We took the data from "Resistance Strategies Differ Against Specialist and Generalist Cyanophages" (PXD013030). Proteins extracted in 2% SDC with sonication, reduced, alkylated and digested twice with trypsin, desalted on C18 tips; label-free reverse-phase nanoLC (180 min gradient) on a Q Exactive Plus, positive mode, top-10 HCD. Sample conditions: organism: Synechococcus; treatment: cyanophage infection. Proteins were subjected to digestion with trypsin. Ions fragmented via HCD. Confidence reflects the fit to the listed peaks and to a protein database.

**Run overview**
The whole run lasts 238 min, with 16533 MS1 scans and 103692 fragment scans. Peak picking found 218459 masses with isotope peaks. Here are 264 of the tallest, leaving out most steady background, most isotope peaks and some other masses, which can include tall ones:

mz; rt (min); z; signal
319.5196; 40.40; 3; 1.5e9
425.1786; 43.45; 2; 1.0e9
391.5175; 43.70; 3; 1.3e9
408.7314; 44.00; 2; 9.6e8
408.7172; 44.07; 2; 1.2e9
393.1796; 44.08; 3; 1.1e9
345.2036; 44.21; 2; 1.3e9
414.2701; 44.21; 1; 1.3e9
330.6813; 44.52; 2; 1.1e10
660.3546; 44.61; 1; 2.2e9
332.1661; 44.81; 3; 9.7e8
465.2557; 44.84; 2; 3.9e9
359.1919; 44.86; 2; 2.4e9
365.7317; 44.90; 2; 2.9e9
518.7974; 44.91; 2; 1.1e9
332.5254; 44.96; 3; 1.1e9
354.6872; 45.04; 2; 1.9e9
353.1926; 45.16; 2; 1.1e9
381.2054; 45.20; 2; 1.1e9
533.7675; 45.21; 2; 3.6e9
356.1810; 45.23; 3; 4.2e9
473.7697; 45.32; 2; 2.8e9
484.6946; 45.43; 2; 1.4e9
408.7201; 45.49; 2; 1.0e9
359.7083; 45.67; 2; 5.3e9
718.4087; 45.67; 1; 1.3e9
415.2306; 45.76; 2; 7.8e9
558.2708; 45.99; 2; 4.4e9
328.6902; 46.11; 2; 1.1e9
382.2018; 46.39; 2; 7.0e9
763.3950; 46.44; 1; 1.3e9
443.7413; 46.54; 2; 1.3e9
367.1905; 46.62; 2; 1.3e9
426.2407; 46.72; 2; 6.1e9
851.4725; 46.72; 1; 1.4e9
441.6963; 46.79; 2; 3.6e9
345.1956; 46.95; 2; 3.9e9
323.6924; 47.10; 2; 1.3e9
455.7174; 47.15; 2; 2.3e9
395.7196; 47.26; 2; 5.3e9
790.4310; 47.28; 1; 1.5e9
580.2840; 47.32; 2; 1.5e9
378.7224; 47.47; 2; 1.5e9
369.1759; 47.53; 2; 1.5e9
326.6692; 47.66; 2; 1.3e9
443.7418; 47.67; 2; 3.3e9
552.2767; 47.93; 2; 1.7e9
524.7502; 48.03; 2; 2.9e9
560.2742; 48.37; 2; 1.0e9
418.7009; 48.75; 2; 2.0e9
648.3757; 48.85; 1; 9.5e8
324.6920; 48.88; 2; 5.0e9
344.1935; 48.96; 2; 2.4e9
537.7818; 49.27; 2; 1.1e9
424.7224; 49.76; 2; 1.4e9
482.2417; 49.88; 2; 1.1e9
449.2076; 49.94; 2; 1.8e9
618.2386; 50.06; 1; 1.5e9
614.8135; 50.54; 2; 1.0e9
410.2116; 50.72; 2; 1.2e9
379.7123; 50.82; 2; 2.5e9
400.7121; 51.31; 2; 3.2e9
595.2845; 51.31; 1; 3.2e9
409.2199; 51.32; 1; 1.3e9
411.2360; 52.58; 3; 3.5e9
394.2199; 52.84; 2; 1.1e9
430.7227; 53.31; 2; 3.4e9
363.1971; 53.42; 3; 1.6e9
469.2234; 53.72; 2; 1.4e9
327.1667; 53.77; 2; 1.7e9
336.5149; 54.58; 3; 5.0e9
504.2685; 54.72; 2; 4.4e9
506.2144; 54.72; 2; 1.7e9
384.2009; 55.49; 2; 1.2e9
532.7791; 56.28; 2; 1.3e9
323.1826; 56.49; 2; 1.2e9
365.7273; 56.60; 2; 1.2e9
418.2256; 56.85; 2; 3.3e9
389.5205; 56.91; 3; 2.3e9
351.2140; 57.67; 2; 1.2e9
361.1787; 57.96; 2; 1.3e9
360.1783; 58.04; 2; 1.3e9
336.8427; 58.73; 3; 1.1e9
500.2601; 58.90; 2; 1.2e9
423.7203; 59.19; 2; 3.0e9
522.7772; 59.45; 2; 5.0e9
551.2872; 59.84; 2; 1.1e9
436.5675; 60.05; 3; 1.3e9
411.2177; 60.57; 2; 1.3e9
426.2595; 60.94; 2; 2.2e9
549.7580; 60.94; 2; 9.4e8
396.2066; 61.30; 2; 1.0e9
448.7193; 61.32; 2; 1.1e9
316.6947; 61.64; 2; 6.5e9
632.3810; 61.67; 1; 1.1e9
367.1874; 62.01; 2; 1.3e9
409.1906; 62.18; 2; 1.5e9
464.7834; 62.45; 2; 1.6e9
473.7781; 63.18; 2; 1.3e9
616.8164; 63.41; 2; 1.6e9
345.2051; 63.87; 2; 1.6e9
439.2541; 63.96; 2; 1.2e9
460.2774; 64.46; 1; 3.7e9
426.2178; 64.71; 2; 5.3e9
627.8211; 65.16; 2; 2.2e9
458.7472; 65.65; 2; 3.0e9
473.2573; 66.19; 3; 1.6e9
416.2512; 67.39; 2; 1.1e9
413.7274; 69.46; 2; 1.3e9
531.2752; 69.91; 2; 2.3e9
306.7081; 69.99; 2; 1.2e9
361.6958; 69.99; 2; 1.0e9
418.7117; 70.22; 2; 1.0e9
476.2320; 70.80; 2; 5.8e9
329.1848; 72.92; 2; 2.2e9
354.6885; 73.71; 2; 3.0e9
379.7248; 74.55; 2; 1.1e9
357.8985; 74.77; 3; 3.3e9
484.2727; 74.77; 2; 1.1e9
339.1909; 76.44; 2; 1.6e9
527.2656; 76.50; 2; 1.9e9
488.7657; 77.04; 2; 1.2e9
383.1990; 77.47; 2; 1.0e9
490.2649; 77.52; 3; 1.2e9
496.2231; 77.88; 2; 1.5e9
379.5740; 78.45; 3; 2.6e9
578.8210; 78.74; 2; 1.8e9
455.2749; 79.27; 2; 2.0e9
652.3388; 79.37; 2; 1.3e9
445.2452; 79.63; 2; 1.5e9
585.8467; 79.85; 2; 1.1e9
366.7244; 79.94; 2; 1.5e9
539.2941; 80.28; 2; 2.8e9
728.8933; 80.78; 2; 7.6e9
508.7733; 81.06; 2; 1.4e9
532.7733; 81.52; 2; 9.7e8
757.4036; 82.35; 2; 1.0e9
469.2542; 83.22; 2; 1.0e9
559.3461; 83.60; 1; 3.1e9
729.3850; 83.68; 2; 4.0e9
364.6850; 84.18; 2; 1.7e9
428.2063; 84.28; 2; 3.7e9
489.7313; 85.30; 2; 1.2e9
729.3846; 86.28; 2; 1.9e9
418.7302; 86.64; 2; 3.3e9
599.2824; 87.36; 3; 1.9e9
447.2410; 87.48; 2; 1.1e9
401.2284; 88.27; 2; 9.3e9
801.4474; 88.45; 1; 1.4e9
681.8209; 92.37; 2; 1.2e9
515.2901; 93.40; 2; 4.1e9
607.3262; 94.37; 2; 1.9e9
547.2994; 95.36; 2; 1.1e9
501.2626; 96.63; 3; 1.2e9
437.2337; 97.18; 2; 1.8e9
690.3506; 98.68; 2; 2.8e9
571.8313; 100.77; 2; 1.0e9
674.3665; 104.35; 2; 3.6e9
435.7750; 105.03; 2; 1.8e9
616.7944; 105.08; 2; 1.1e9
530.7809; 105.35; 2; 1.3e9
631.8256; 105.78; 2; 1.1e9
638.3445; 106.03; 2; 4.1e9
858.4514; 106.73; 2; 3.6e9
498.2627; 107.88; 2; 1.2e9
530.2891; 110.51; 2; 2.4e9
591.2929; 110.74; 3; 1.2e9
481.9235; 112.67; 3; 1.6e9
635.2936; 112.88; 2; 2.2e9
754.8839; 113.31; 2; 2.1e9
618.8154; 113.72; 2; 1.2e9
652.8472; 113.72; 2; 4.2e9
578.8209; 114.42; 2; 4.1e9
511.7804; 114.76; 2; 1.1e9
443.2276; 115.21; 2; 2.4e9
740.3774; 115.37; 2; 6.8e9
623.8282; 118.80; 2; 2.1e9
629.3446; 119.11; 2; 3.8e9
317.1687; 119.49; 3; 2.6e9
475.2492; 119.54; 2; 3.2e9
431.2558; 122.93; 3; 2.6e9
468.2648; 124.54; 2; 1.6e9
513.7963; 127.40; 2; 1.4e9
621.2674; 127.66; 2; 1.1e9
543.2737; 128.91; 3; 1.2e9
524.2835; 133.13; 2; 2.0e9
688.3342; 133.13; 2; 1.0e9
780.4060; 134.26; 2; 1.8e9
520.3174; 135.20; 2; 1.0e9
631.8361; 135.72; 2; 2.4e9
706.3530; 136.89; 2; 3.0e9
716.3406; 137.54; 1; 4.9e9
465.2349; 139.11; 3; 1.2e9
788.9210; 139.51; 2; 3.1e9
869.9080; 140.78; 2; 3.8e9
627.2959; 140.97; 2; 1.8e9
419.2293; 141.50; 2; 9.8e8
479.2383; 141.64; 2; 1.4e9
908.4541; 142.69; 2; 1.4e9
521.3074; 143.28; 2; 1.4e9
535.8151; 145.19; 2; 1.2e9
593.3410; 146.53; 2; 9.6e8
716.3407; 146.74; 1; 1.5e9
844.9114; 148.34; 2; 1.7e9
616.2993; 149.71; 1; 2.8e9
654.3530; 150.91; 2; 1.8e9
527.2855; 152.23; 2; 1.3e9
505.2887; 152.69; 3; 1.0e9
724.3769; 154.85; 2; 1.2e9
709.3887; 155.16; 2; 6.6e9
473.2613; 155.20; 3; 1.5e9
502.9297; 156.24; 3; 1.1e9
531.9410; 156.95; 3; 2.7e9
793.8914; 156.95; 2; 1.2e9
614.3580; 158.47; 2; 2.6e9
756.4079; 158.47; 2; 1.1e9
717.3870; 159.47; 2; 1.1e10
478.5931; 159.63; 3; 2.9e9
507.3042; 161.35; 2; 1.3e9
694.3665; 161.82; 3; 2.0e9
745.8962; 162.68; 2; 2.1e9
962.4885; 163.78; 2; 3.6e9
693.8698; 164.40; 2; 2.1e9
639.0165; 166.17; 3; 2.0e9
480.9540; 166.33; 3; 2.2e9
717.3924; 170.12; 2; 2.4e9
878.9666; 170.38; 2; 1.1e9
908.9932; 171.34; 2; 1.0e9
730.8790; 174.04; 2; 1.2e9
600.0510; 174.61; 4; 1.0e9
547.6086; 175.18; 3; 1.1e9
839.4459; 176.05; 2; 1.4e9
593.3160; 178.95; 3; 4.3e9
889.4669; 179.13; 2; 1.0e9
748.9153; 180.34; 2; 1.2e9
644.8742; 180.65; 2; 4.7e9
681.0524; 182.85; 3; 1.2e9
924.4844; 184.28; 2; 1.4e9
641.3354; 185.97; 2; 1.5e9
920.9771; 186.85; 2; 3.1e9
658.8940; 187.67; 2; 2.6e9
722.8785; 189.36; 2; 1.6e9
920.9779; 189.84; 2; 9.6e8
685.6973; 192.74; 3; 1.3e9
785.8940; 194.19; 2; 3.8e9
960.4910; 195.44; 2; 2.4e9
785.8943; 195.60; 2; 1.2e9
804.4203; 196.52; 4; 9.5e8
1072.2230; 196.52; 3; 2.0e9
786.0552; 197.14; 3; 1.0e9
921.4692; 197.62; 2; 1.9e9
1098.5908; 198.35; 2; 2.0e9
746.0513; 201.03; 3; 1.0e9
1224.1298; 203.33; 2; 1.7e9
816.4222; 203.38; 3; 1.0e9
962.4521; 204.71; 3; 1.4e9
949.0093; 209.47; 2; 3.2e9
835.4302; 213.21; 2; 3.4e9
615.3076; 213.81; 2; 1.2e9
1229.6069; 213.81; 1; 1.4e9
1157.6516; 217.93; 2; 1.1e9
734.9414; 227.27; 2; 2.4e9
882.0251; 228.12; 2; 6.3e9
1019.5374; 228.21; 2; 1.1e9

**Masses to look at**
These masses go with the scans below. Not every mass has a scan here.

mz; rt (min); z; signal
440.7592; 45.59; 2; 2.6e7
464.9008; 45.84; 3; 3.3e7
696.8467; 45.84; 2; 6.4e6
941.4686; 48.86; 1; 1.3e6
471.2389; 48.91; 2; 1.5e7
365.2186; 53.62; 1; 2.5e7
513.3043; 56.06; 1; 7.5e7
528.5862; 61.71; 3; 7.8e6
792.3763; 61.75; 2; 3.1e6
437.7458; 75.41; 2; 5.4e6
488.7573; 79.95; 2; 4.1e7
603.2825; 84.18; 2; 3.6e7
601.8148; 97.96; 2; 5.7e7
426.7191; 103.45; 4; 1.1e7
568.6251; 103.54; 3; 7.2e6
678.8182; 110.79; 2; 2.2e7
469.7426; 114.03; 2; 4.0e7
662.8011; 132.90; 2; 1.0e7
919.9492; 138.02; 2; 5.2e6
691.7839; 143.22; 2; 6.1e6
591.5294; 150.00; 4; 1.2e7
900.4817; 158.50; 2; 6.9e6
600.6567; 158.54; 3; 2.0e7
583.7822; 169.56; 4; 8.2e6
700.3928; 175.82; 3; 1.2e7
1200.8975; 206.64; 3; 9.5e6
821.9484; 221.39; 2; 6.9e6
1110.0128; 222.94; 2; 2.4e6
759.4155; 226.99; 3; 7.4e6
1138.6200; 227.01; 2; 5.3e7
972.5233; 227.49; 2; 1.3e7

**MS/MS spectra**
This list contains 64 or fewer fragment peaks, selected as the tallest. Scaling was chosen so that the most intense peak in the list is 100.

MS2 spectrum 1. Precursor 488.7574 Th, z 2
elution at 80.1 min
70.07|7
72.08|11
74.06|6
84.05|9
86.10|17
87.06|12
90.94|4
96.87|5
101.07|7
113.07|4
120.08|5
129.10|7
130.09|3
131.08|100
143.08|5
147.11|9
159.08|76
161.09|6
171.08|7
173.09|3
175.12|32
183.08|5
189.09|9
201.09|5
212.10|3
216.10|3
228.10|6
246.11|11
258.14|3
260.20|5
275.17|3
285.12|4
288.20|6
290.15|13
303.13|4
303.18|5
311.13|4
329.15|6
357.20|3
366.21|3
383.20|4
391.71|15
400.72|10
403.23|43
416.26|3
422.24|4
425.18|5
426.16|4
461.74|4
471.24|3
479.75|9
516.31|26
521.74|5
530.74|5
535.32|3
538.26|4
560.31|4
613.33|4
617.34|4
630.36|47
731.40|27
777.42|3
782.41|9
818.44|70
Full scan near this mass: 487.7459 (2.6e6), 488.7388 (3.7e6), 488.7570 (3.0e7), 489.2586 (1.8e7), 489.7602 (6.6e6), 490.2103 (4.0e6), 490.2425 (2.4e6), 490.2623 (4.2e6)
Suggested sequence: SASTNILDR 99%
Ions assigned: Imm-T 74.06 | Imm-L/I 86.10 | Imm-N 87.06 | a2 131.08 | b2 159.08 | int. ST-CO 161.09 | int. ST-H2O 171.08 | y1 175.12 | int. ST 189.09 | int. TN 216.10 | b3-H2O 228.10 | b3 246.11 | int. STN-H2O 285.12 | y2 290.15 | int. STN 303.13 | b4-H2O 329.15 | y6-H2O 2+ 357.20 | y6 2+ 366.21 | y7-H2O 2+ 400.72 | y3 403.23 | parent-H2O 2+ 479.75 | y4 516.31 | y5-NH3 613.33 | y5 630.36 | y6 731.40 | y7 818.44

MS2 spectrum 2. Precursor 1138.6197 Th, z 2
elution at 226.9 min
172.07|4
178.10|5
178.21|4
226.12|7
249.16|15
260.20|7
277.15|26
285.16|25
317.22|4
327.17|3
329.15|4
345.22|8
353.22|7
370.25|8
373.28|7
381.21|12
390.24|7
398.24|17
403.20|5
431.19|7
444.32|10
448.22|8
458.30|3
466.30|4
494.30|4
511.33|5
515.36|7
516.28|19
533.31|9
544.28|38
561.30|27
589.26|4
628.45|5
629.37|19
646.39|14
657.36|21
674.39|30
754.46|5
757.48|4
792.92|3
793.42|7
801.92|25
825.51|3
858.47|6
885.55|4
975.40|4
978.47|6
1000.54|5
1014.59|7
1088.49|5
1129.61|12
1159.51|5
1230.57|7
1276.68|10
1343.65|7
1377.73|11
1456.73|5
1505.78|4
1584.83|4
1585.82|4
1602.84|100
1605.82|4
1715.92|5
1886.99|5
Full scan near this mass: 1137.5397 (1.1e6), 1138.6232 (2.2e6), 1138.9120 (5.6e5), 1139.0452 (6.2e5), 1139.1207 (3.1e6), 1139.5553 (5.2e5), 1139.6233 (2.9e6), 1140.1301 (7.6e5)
Suggested sequence: LYIGNLPQTFDEQELAALIK 99%
Ions assigned: int. GN 172.07 | int. PQ 226.12 | a2 249.16 | y2 260.20 | b2 277.15 | int. IGN 285.16 | int. PQT 327.17 | y3 373.28 | b3 390.24 | int. IGNL 398.24 | y4 444.32 | int. YIGN 448.22 | y5 515.36 | a5 533.31 | b5-NH3 544.28 | b5 561.30 | int. PQTFD 589.26 | a6 646.39 | b6-NH3 657.36 | b6 674.39 | y7 757.48 | y14-H2O 2+ 792.92 | y14-NH3 2+ 793.42 | y14 2+ 801.92 | y15 2+ 858.47 | y8 885.55 | b9 1000.54 | y9 1014.59 | y10 1129.61 | y11 1276.68 | y12 1377.73 | y13 1505.78 | y14-H2O 1584.83 | y14-NH3 1585.82 | y14 1602.84 | y15 1715.92 | y17 1886.99

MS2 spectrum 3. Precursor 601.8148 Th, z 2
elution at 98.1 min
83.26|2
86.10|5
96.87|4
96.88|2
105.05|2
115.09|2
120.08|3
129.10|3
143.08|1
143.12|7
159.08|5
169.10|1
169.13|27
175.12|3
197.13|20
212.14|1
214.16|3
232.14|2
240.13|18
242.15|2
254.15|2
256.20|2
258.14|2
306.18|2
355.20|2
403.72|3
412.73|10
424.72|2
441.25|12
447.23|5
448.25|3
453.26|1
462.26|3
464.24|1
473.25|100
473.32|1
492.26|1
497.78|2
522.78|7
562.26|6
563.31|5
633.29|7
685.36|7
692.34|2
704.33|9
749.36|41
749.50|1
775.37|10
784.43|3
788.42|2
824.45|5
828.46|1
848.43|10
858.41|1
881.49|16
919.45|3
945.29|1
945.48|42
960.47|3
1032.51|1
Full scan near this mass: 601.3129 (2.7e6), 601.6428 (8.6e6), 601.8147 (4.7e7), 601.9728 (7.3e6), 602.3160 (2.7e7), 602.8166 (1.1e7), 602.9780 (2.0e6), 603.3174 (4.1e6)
Suggested sequence: ASVPVGEAM(ox)LGR 99%
Ions assigned: Imm-L/I 86.10 | b2 159.08 | int. VP-CO 169.13 | y1 175.12 | int. VP 197.13 | y2 232.14 | b3-H2O 240.13 | int. PVG 254.15 | b3 258.14 | b4 355.20 | y8 2+ 424.72 | y9-CH4SO 2+ 441.25 | y9-H2O 2+ 464.24 | y9 2+ 473.25 | y4 492.26 | y10 2+ 522.78 | y7-CH4SO 685.36 | y6 692.34 | y7 749.36 | y8-CH4SO 784.43 | y8 848.43 | y9-CH4SO 881.49 | y9 945.48

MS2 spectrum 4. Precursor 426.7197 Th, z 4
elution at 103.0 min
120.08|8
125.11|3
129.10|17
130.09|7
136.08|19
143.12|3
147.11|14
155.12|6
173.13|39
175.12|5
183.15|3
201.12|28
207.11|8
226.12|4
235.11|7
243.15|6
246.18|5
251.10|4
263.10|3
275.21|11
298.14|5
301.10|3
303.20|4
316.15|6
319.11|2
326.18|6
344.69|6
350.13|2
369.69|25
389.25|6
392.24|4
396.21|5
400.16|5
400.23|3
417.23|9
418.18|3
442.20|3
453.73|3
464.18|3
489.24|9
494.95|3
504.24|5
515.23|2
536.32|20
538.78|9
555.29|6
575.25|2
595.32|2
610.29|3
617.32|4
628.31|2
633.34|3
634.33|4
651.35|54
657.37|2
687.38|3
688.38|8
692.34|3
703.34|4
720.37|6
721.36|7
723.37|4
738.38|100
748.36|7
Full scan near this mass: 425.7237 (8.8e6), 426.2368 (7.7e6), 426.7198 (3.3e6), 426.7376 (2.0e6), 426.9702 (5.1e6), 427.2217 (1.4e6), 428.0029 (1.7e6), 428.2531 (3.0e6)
Suggested sequence: GC(cam)TVPLVADVHHN(deam)GVK 95%
Ions assigned: y1-H2O 129.10 | y1-NH3 130.09 | y1 147.11 | y2 246.18 | b3-H2O 301.10 | y3 303.20 | b3 319.11 | y7 2+ 396.21 | b4-H2O 400.16 | b4 418.18 | y8 2+ 453.73 | y9 2+ 489.24 | b5 515.23 | y10 2+ 538.78 | y5 555.29 | y11 2+ 595.32 | b6 628.31 | y6 692.34

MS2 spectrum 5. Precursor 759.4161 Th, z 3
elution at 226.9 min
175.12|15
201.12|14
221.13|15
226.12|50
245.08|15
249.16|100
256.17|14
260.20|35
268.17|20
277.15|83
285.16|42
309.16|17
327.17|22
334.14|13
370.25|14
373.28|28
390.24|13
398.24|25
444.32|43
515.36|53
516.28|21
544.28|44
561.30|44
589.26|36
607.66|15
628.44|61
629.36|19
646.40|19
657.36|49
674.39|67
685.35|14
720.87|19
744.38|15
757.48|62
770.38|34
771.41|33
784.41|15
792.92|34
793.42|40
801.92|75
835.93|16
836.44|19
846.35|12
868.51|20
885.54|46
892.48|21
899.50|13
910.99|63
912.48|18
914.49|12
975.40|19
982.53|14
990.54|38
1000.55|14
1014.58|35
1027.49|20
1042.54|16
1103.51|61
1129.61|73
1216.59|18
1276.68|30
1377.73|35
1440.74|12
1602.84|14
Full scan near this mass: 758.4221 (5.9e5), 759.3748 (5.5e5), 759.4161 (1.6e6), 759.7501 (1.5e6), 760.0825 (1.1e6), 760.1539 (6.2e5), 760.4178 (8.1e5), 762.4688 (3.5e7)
The same neutral mass as scan 2, in a different charge state and at about the same time. The peaks in common include scan 2's y7, y8, y9, y10, y11, y12, y14 and y14 2+.
Suggested sequence: LYIGNLPQTFDEQELAALIK 90%
Ions assigned: int. PQ 226.12 | int. DE 245.08 | a2 249.16 | int. LAA 256.17 | y2 260.20 | b2 277.15 | int. IGN 285.16 | int. PQT-H2O 309.16 | int. PQT 327.17 | y3 373.28 | b3 390.24 | int. IGNL 398.24 | y4 444.32 | y5 515.36 | b5-NH3 544.28 | b5 561.30 | int. PQTFD 589.26 | y6 628.44 | a6 646.40 | b6-NH3 657.36 | b6 674.39 | y7 757.48 | y14-H2O 2+ 792.92 | y14-NH3 2+ 793.42 | y14 2+ 801.92 | y8-NH3 868.51 | y8 885.54 | b8 899.50 | b9-H2O 982.53 | b9 1000.55 | y9 1014.58 | y10 1129.61 | y11 1276.68 | y12 1377.73 | y14 1602.84

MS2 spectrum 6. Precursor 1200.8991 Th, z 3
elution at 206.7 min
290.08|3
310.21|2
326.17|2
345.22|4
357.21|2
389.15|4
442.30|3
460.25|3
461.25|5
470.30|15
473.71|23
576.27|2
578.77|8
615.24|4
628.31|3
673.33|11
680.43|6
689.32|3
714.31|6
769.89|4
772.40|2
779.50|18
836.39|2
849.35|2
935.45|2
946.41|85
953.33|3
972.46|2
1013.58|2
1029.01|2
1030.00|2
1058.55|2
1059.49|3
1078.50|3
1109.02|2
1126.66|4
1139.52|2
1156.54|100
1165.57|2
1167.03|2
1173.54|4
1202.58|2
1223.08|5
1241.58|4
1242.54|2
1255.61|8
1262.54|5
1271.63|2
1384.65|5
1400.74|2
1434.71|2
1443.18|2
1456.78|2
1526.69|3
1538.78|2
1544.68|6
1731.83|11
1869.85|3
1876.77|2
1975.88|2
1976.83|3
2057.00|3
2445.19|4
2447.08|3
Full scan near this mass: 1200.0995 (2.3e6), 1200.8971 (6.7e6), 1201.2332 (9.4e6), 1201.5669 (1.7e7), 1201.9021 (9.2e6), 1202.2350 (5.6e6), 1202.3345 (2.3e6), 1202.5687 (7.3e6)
Suggested sequence: KLDIPLVSM(ox)LDTNC(cam)DPDLC(cam)EVPIPC(cam)NDDAVR 99%
Ions assigned: int. C(cam)E 290.08 | int. PLV 310.21 | int. DIP 326.17 | y3 345.22 | b3 357.21 | int. DLC(cam) 389.15 | a4 442.30 | y4 460.25 | b4 470.30 | y8 2+ 473.71 | y10 2+ 578.77 | int. PDLC(cam)E 615.24 | y11 2+ 628.31 | b6 680.43 | y6 689.32 | int. PDLC(cam)EV 714.31 | b7 779.50 | y7 849.35 | y8 946.41 | b17 2+ 972.46 | b9 1013.58 | b18 2+ 1029.01 | y9 1059.49 | b19 2+ 1109.02 | b10 1126.66 | y10-NH3 1139.52 | y10 1156.54 | b20 2+ 1173.54 | b21 2+ 1223.08 | y11 1255.61 | y12 1384.65 | b13 1456.78 | y13 1544.68 | b15 1731.83 | y16 1869.85 | b18 2057.00

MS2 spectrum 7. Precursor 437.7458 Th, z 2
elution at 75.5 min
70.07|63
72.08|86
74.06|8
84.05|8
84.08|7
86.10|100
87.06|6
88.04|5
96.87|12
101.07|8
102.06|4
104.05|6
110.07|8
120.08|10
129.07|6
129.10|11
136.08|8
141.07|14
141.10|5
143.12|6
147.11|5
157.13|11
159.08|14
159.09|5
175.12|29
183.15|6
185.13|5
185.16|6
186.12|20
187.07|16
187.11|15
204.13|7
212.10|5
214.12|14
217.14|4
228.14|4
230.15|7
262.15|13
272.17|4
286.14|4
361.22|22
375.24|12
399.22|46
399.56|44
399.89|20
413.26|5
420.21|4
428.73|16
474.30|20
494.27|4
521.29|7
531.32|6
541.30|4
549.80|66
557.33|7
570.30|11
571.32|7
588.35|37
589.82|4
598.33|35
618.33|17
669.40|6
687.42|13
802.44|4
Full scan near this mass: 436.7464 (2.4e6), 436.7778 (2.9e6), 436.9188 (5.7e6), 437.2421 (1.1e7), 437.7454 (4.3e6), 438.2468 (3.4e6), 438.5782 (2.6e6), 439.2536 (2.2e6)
Suggested sequence: ADVNLVSR selected as M+1 99%
Ions assigned: Imm-V 72.08 | Imm-L/I 86.10 | Imm-N 87.06 | Imm-D 88.04 | a2 159.08 | y1 175.12 | b2 187.07 | y2 262.15 | b3 286.14 | y3 361.22 | parent-NH3 2+ 428.73 | y4 474.30 | y5-NH3 571.32 | y5 588.35 | y6-H2O 669.40 | y6 687.42 | y7 802.44

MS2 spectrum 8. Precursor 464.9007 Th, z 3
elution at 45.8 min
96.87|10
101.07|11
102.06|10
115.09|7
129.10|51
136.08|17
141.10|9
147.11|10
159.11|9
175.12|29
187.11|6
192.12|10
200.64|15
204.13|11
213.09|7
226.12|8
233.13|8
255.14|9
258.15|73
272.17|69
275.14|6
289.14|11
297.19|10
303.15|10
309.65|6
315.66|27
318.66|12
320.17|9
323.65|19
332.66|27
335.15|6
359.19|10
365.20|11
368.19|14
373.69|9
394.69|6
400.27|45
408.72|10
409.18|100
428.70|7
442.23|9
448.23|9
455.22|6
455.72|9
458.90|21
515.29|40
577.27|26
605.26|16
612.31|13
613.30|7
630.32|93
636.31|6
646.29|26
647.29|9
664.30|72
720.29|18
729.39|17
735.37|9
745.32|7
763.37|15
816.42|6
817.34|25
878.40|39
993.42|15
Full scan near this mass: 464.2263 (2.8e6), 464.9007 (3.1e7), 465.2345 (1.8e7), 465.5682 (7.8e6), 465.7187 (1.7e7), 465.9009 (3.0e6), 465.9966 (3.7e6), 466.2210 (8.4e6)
Suggested sequence: YRQESVDDKPR 99%
Ions assigned: Imm-Q 101.07 | Imm-E 102.06 | Imm-Y 136.08 | int. SV-CO 159.11 | y1 175.12 | int. SV 187.11 | y3-NH3 2+ 192.12 | y3 2+ 200.64 | y2-NH3 255.14 | y4 2+ 258.15 | y2 272.17 | b4 2+ 289.14 | b2-NH3 303.15 | y5 2+ 315.66 | b2 320.17 | b5-H2O 2+ 323.65 | b5 2+ 332.66 | y6 2+ 365.20 | y3 400.27 | y7 2+ 408.72 | b3 448.23 | parent-H2O 3+ 458.90 | y4 515.29 | b4 577.27 | y5-H2O 612.31 | y5 630.32 | a5 636.31 | b5-H2O 646.29 | b5 664.30 | y6 729.39 | a6 735.37 | b6 763.37 | y7 816.42 | b7 878.40 | b8 993.42

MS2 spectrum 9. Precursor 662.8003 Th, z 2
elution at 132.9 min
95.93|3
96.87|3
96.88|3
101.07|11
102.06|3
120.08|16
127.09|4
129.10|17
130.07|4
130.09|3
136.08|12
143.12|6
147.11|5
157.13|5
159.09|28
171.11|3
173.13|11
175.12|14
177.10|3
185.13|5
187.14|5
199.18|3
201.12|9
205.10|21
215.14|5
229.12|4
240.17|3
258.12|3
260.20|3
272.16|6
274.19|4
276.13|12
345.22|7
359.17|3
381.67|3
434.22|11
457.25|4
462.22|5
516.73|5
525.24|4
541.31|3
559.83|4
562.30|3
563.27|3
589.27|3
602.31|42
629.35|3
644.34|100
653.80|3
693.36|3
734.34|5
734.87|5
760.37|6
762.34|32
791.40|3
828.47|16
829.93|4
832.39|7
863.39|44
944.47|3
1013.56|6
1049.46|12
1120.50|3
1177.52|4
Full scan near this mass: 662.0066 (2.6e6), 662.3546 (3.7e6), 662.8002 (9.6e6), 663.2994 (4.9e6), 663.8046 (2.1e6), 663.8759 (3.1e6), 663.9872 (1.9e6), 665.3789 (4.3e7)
Suggested sequence: FGAWTC(cam)PAC(cam)VR 99%
Ions assigned: Imm-F 120.08 | Imm-W 159.09 | y1 175.12 | a2 177.10 | b2 205.10 | b3-H2O 258.12 | y2 274.19 | b3 276.13 | int. AWT 359.17 | y6 2+ 381.67 | y3 434.22 | b4 462.22 | y8-NH3 2+ 516.73 | y8 2+ 525.24 | y5 602.31 | parent-H2O 2+ 653.80 | y6 762.34 | y7 863.39 | y8 1049.46 | y9 1120.50 | y10 1177.52

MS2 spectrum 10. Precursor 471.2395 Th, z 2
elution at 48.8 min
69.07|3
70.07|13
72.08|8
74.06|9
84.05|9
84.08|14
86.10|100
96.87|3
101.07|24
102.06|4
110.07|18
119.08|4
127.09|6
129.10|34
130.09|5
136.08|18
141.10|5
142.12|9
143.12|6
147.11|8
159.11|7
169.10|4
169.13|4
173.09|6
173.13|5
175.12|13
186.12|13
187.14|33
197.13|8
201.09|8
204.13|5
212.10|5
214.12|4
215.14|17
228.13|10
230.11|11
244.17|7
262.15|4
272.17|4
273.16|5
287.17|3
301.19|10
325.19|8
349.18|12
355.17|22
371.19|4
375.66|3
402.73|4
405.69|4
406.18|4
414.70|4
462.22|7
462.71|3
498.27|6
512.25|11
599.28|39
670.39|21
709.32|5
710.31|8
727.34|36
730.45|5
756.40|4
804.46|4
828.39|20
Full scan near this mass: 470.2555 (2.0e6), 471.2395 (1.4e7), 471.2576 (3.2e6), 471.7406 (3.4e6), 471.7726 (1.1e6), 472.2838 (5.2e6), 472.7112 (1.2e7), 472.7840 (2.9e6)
Suggested sequence: ITQSYSSR 99%
Ions assigned: Imm-T 74.06 | Imm-Q-NH3 84.05 | Imm-L/I 86.10 | Imm-Q 101.07 | Imm-Y 136.08 | y1 175.12 | a2 187.14 | b2-H2O 197.13 | int. TQ-H2O 212.10 | b2 215.14 | int. TQ 230.11 | y2 262.15 | b3-H2O 325.19 | y3 349.18 | y6-H2O 2+ 355.17 | y7-H2O 2+ 405.69 | y7-NH3 2+ 406.18 | y7 2+ 414.70 | y4 512.25 | y5 599.28 | y6-H2O 709.32 | y6-NH3 710.31 | y6 727.34 | y7 828.39

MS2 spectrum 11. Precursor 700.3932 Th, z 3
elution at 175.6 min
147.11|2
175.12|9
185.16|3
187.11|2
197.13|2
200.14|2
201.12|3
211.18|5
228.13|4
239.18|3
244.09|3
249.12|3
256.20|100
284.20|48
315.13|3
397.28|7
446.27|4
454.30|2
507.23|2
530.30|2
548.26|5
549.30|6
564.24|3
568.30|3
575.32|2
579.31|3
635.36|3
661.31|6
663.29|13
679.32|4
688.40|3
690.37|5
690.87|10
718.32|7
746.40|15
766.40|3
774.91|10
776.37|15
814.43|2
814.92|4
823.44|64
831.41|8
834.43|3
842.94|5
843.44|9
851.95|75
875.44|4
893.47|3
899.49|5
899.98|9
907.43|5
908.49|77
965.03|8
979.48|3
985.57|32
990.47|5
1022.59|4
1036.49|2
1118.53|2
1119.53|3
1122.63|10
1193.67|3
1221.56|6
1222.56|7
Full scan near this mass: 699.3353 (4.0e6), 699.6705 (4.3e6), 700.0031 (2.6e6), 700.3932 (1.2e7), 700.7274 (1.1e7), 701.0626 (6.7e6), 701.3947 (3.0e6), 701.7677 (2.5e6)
Suggested sequence: (cam)-LLLGPGPSNAHPTVLEALSR 85%
Ions assigned: y1 175.12 | int. TV 201.12 | a2 256.20 | b2 284.20 | b3 397.28 | y4 446.27 | b4 454.30 | b11-NH3 2+ 549.30 | y17 3+ 568.30 | y5 575.32 | y6 688.40 | y14 2+ 746.40 | y15-NH3 2+ 766.40 | y15 2+ 774.91 | y16-H2O 2+ 814.43 | y16-NH3 2+ 814.92 | y16 2+ 823.44 | y17-H2O 2+ 842.94 | y17-NH3 2+ 843.44 | y17 2+ 851.95 | y18-H2O 2+ 899.49 | y18-NH3 2+ 899.98 | y18 2+ 908.49 | y19 2+ 965.03 | y9 985.57 | y10 1122.63 | y11 1193.67

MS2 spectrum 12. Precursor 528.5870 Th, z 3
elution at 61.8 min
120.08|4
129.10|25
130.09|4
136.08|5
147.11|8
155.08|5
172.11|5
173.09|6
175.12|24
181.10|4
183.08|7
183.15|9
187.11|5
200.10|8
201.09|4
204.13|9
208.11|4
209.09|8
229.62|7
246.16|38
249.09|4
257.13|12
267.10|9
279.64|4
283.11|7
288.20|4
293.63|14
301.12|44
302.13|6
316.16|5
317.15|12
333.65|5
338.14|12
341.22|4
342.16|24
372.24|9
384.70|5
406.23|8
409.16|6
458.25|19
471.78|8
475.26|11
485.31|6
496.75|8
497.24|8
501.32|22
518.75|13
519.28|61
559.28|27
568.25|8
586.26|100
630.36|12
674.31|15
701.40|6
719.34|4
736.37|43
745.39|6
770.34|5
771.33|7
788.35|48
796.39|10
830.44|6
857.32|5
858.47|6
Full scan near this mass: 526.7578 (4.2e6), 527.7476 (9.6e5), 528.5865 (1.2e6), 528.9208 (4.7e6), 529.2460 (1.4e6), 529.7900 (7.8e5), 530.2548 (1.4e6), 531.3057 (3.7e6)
Suggested sequence: ERGDQPLNDTPDAR 99%
Ions assigned: y1 175.12 | y3 2+ 181.10 | y4 2+ 229.62 | y2 246.16 | b5 2+ 293.63 | b6-NH3 2+ 333.65 | b6 2+ 342.16 | y5 559.28 | b5-H2O 568.25 | b5 586.26 | y6 674.31 | y13-NH3 2+ 719.34 | y7-H2O 770.34 | y7-NH3 771.33 | y7 788.35 | b7 796.39

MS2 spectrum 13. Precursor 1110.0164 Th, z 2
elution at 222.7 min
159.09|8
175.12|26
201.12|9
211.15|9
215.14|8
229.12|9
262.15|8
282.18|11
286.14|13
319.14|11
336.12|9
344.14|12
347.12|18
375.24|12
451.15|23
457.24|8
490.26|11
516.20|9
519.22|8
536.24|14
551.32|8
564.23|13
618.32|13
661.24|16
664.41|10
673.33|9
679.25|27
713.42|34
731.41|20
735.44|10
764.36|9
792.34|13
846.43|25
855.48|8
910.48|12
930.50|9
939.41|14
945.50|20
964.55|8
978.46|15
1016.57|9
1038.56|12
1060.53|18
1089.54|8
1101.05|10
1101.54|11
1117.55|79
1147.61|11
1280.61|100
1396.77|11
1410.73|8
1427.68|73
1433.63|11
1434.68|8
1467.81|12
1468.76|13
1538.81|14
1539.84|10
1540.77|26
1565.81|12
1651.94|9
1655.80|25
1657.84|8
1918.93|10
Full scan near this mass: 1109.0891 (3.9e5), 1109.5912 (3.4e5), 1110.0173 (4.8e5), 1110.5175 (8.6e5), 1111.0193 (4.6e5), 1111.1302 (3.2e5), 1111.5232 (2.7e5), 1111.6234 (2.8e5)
Suggested sequence: YGDDLDLFYGDVDLQDLSR 99%
Ions assigned: y1 175.12 | int. LS 201.12 | int. DL 229.12 | y2 262.15 | b3 336.12 | int. DDL 344.14 | y3 375.24 | b4 451.15 | y4 490.26 | a5 536.24 | b5 564.23 | y5 618.32 | b6-H2O 661.24 | b6 679.25 | y6 731.41 | b7 792.34 | y7 846.43 | b8 939.41 | y8 945.50 | y9 1060.53 | y10 1117.55 | y11 1280.61 | y12 1427.68 | y13 1540.77 | y14 1655.80

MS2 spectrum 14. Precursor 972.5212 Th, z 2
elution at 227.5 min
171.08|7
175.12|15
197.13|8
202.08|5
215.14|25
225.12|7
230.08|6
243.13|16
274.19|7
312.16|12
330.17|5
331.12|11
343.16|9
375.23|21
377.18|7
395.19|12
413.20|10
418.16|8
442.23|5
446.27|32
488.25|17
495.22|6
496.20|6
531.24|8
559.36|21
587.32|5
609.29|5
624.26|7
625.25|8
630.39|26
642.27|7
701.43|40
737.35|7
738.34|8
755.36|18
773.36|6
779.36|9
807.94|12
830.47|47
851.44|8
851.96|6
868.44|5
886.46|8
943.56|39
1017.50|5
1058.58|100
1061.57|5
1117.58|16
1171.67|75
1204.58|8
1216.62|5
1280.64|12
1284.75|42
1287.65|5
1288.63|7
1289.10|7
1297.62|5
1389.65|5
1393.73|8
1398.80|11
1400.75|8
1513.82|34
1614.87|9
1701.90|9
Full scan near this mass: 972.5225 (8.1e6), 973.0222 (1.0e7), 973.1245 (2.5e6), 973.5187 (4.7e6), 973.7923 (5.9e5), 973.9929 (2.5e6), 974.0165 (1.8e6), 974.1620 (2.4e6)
Suggested sequence: ELSTN(deam)NLLDLEAALATVR 95%; or ELSTNN(deam)LLDLEAALATVR 5%
Ions assigned, taking the likeliest candidate: y1 175.12 | int. N(deam)N-CO 202.08 | a2 215.14 | b2-H2O 225.12 | int. N(deam)N 230.08 | b2 243.13 | y2 274.19 | b3-H2O 312.16 | b3 330.17 | int. TN(deam)N 331.12 | int. N(deam)NL 343.16 | y3 375.23 | b4-H2O 413.20 | int. STN(deam)N 418.16 | y4 446.27 | y5 559.36 | y6 630.39 | b6-H2O 642.27 | y7 701.43 | b7-H2O 755.36 | b7 773.36 | y15 2+ 807.94 | y8 830.47 | b8-H2O 868.44 | y9 943.56 | y10 1058.58 | y11 1171.67 | y12 1284.75 | b12-NH3 1297.62 | y13 1398.80 | y14 1513.82 | y15 1614.87 | y16 1701.90

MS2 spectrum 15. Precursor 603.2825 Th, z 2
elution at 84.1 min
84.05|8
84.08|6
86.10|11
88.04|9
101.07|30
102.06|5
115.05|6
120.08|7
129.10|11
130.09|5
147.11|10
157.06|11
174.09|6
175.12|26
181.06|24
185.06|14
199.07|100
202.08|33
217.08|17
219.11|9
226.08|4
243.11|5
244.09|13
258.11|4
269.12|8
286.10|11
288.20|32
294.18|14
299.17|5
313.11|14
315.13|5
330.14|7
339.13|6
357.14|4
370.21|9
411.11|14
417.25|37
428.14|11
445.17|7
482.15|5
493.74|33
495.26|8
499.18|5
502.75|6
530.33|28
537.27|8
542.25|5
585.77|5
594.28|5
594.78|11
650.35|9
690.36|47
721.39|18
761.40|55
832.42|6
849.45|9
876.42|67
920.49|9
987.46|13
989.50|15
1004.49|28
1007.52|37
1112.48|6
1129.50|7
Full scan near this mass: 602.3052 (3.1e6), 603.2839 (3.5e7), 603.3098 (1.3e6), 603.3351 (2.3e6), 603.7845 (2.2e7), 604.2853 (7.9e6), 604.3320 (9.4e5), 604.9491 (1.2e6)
Suggested sequence: SNQDAC(cam)IEIR 99%
Ions assigned: Imm-E-H2O 84.05 | Imm-L/I 86.10 | Imm-D 88.04 | Imm-Q 101.07 | Imm-E 102.06 | a2 174.09 | y1 175.12 | b2-NH3 185.06 | b2 202.08 | int. NQ 243.11 | int. QD 244.09 | y2 288.20 | b3-NH3 313.11 | int. QDA 315.13 | y3 417.25 | b4-NH3 428.14 | b4 445.17 | y8-H2O 2+ 493.74 | b5-NH3 499.18 | y8 2+ 502.75 | y4 530.33 | parent-H2O 2+ 594.28 | y5 690.36 | y6 761.40 | y7 876.42 | y8-NH3 987.46 | y8 1004.49

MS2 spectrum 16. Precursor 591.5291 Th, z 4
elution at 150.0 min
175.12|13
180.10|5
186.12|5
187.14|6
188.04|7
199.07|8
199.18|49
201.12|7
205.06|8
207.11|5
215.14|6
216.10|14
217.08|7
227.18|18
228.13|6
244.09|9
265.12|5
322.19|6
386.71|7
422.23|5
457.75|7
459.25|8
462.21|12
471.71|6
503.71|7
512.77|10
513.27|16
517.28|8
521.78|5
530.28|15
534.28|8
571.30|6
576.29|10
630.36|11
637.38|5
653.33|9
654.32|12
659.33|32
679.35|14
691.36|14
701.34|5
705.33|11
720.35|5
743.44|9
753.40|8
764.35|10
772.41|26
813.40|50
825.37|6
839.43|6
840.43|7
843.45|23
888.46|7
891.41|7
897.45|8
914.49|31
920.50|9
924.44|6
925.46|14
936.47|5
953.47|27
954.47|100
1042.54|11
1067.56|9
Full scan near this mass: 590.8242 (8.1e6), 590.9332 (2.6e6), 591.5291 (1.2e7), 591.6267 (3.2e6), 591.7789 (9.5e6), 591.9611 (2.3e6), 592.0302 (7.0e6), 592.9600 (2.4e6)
Suggested sequence: GM(ox)TRPGM(ox)NESEVQAAIEAHFR 99%
Ions assigned: y1 175.12 | b2 205.06 | y2 322.19 | y6 2+ 386.71 | y7 2+ 422.23 | y8 2+ 457.75 | y3 459.25 | b4 462.21 | b9 2+ 503.71 | y9-H2O 2+ 512.77 | y9 2+ 521.78 | y4 530.28 | y5 659.33 | y12 2+ 679.35 | y19 3+ 720.35 | y6 772.41 | y7 843.45 | y8-NH3 897.45 | y8 914.49 | y9 1042.54

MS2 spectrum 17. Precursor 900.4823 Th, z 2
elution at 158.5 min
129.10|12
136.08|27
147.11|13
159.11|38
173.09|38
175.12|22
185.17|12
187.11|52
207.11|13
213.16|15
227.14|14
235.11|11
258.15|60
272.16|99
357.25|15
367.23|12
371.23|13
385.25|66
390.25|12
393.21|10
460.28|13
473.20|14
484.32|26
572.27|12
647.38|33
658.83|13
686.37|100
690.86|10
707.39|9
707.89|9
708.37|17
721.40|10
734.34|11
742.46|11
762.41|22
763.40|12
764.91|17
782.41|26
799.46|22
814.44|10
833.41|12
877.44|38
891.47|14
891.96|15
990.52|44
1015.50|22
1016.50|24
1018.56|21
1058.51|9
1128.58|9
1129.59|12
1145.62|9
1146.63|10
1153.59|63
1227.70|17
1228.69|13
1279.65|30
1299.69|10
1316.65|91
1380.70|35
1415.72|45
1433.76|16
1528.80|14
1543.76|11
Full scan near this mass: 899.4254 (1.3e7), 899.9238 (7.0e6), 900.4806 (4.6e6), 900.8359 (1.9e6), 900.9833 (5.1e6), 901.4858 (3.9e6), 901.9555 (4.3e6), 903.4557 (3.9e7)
Suggested sequence: TAVIVYYLDDSAVSKR 99%
Ions assigned: Imm-Y 136.08 | int. VS-CO 159.11 | b2 173.09 | y1 175.12 | int. VI-CO 185.17 | int. VS 187.11 | int. VI 213.16 | int. SAV 258.15 | b3 272.16 | a4 357.25 | b4-H2O 367.23 | b4 385.25 | y3 390.25 | b5 484.32 | b6 647.38 | y11 2+ 658.83 | y12 2+ 708.37 | y7 762.41 | y13 2+ 764.91 | y14 2+ 814.44 | y8 877.44 | parent-H2O 2+ 891.47 | y9 990.52 | b10 1153.59 | y11 1316.65 | y12 1415.72 | y13 1528.80

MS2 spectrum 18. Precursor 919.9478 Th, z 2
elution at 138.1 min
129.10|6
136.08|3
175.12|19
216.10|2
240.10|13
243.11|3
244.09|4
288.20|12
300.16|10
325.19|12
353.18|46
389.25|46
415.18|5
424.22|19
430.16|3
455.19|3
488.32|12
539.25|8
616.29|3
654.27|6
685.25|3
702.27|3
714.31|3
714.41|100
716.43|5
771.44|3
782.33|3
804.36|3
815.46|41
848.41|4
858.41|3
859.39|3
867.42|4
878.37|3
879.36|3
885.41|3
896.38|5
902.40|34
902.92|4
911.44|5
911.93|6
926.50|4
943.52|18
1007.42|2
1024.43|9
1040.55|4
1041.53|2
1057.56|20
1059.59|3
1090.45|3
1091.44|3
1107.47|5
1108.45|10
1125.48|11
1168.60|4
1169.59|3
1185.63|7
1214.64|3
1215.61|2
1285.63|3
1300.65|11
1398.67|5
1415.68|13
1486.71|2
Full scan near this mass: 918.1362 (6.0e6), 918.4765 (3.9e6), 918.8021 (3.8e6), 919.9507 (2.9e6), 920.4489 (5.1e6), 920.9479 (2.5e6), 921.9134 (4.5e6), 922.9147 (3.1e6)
Suggested sequence: (pyro)-QQLADDQNQTPEVTLR 99%
Ions assigned: y1 175.12 | int. DQ-CO 216.10 | b2 240.10 | int. QN 243.11 | int. DQ 244.09 | y2 288.20 | int. LAD 300.16 | a3 325.19 | b3 353.18 | y3 389.25 | int. LADD 415.18 | b4 424.22 | int. ADDQ 430.16 | y4 488.32 | b5 539.25 | b6 654.27 | y6 714.41 | b7 782.33 | y7 815.46 | b8-H2O 878.37 | b8 896.38 | y8-NH3 926.50 | y8 943.52 | b9 1024.43 | y9 1057.56 | b10-H2O 1107.47 | b10-NH3 1108.45 | b10 1125.48 | y10-NH3 1168.60 | y10 1185.63 | y11 1300.65 | y12 1415.68 | y13 1486.71

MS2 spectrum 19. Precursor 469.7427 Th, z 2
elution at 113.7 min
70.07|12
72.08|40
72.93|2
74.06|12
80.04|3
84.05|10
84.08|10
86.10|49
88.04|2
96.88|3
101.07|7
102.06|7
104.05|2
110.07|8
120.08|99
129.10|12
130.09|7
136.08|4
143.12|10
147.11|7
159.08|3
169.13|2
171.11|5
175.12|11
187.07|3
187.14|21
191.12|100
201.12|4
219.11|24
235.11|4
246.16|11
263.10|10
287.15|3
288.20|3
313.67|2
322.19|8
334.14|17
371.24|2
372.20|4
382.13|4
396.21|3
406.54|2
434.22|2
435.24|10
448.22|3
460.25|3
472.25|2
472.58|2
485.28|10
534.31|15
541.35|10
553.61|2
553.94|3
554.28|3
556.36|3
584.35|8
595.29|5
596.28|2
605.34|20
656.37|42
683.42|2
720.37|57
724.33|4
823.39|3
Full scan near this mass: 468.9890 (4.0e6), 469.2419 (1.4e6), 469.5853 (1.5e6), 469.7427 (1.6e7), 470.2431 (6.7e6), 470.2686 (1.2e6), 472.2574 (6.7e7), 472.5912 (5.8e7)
Suggested sequence: AFDAVM(ox)LR 99%
Ions assigned: Imm-V 72.08 | Imm-L/I 86.10 | Imm-D 88.04 | Imm-M 104.05 | Imm-F 120.08 | int. AV-CO 143.12 | int. DA-CO 159.08 | int. AV 171.11 | y1 175.12 | int. DA 187.07 | a2 191.12 | b2 219.11 | int. FD-CO 235.11 | int. FD 263.10 | y2 288.20 | b3 334.14 | y3-CH4SO 371.24 | y3 435.24 | y4 534.31 | y5-CH4SO 541.35 | y5 605.34 | y6-CH4SO 656.37 | y6 720.37

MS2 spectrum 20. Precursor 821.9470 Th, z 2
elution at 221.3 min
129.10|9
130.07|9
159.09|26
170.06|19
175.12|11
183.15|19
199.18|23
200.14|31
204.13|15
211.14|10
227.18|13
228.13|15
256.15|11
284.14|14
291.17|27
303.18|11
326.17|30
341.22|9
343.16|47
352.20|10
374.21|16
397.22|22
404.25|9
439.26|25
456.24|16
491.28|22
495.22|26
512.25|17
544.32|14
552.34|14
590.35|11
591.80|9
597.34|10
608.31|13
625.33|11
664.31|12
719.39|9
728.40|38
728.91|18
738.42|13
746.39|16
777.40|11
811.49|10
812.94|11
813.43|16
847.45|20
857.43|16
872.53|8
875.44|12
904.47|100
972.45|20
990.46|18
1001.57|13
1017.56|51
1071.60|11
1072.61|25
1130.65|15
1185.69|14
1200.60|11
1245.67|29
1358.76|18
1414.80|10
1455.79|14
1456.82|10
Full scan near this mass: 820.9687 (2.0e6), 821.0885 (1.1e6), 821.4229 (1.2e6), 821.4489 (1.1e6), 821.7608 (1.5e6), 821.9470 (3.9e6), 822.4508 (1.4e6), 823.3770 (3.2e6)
Suggested sequence: WPLDLLGGAEVSLSGK selected as M+1 99%
Ions assigned: y1-H2O 129.10 | Imm-W 159.09 | int. PL-CO 183.15 | int. LL-CO 199.18 | y2 204.13 | int. PL 211.14 | int. LL 227.18 | int. LGG 228.13 | a2 256.15 | b2 284.14 | y3 291.17 | int. PLD 326.17 | int. LLGG 341.22 | b3 397.22 | y4 404.25 | int. PLDL 439.26 | y5 491.28 | b4 512.25 | int. PLDLL 552.34 | y6 590.35 | a5 597.34 | b5 625.33 | y7 719.39 | b6 738.42 | parent-NH3 2+ 812.94 | y9 847.45 | y10 904.47 | y11 1017.56 | y12 1130.65 | y13 1245.67 | y14 1358.76

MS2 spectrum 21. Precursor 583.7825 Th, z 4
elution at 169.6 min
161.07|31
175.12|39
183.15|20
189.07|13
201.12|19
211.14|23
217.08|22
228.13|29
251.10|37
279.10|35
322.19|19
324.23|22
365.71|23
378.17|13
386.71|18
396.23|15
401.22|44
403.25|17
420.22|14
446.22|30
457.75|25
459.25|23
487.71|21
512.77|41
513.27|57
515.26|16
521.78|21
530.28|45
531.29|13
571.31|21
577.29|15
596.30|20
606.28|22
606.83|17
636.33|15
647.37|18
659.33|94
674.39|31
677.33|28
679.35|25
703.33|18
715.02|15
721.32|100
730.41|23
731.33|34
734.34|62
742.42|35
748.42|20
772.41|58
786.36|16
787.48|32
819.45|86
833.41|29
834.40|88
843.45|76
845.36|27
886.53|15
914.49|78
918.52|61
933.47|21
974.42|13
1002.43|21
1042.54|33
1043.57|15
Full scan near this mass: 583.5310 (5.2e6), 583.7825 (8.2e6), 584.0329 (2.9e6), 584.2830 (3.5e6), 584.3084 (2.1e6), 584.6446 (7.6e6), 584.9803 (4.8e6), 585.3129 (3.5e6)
Suggested sequence: GMTRPGMNESEVQAAIEAHFR selected as M+1 99%
Ions assigned: a2 161.07 | y1 175.12 | b2 189.07 | int. ES 217.08 | int. VQ 228.13 | y2 322.19 | y6 2+ 386.71 | b4 446.22 | y8 2+ 457.75 | y3 459.25 | b9 2+ 487.71 | y9-H2O 2+ 512.77 | y9 2+ 521.78 | y4 530.28 | y10 2+ 571.31 | y5 659.33 | y12 2+ 679.35 | y19 3+ 715.02 | b7 731.33 | y6 772.41 | y7 843.45 | y8 914.49 | b9 974.42 | y9 1042.54

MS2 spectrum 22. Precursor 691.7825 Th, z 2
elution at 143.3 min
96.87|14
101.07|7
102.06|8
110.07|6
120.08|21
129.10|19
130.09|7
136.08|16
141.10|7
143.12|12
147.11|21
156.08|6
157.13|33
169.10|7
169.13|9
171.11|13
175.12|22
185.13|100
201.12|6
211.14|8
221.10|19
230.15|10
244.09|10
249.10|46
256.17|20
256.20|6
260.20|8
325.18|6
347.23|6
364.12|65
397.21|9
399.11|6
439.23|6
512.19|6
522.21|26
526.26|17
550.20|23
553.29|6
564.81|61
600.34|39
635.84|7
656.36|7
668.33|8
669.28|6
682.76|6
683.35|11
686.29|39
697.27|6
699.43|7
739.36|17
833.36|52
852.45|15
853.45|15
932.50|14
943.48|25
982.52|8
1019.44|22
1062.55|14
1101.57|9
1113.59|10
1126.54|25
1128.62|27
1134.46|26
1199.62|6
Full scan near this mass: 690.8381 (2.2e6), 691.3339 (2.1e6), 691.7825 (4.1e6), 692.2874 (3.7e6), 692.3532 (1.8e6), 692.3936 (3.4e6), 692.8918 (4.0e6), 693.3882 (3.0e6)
Suggested sequence: (pyro)-QHDWFC(cam)STYR 99%
Ions assigned: Imm-Q 101.07 | Imm-H 110.07 | Imm-F 120.08 | Imm-Y 136.08 | y1 175.12 | a2 221.10 | b2 249.10 | b3 364.12 | y3 439.23 | a4 522.21 | y4 526.26 | b4 550.20 | a5 669.28 | y5 686.29 | b5 697.27 | y6 833.36 | y7 1019.44 | y8 1134.46

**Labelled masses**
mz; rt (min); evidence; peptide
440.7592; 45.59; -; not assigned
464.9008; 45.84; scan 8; YRQESVDDKPR
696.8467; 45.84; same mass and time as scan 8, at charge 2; YRQESVDDKPR
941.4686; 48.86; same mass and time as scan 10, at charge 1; ITQSYSSR
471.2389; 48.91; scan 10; ITQSYSSR
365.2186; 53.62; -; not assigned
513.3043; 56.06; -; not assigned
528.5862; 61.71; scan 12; ERGDQPLNDTPDAR
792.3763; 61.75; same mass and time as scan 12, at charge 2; ERGDQPLNDTPDAR
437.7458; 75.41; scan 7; ADVNLVSR selected as M+1
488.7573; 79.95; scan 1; SASTNILDR
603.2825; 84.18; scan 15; SNQDAC(cam)IEIR
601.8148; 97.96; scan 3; ASVPVGEAM(ox)LGR
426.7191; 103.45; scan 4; GC(cam)TVPLVADVHHN(deam)GVK
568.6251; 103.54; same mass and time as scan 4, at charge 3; GC(cam)TVPLVADVHHN(deam)GVK
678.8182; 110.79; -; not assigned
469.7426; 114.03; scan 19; AFDAVM(ox)LR
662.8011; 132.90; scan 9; FGAWTC(cam)PAC(cam)VR
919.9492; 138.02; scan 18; (pyro)-QQLADDQNQTPEVTLR
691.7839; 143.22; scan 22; (pyro)-QHDWFC(cam)STYR
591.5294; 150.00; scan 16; GM(ox)TRPGM(ox)NESEVQAAIEAHFR
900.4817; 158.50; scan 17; TAVIVYYLDDSAVSKR
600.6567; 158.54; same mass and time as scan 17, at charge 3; TAVIVYYLDDSAVSKR
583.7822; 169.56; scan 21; GMTRPGMNESEVQAAIEAHFR selected as M+1
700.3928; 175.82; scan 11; (cam)-LLLGPGPSNAHPTVLEALSR
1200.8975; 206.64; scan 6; KLDIPLVSM(ox)LDTNC(cam)DPDLC(cam)EVPIPC(cam)NDDAVR
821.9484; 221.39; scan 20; WPLDLLGGAEVSLSGK selected as M+1
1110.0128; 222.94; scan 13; YGDDLDLFYGDVDLQDLSR
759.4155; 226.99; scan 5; LYIGNLPQTFDEQELAALIK
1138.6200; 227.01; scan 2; LYIGNLPQTFDEQELAALIK
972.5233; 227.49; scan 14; ELSTN(deam)NLLDLEAALATVR (site uncertain)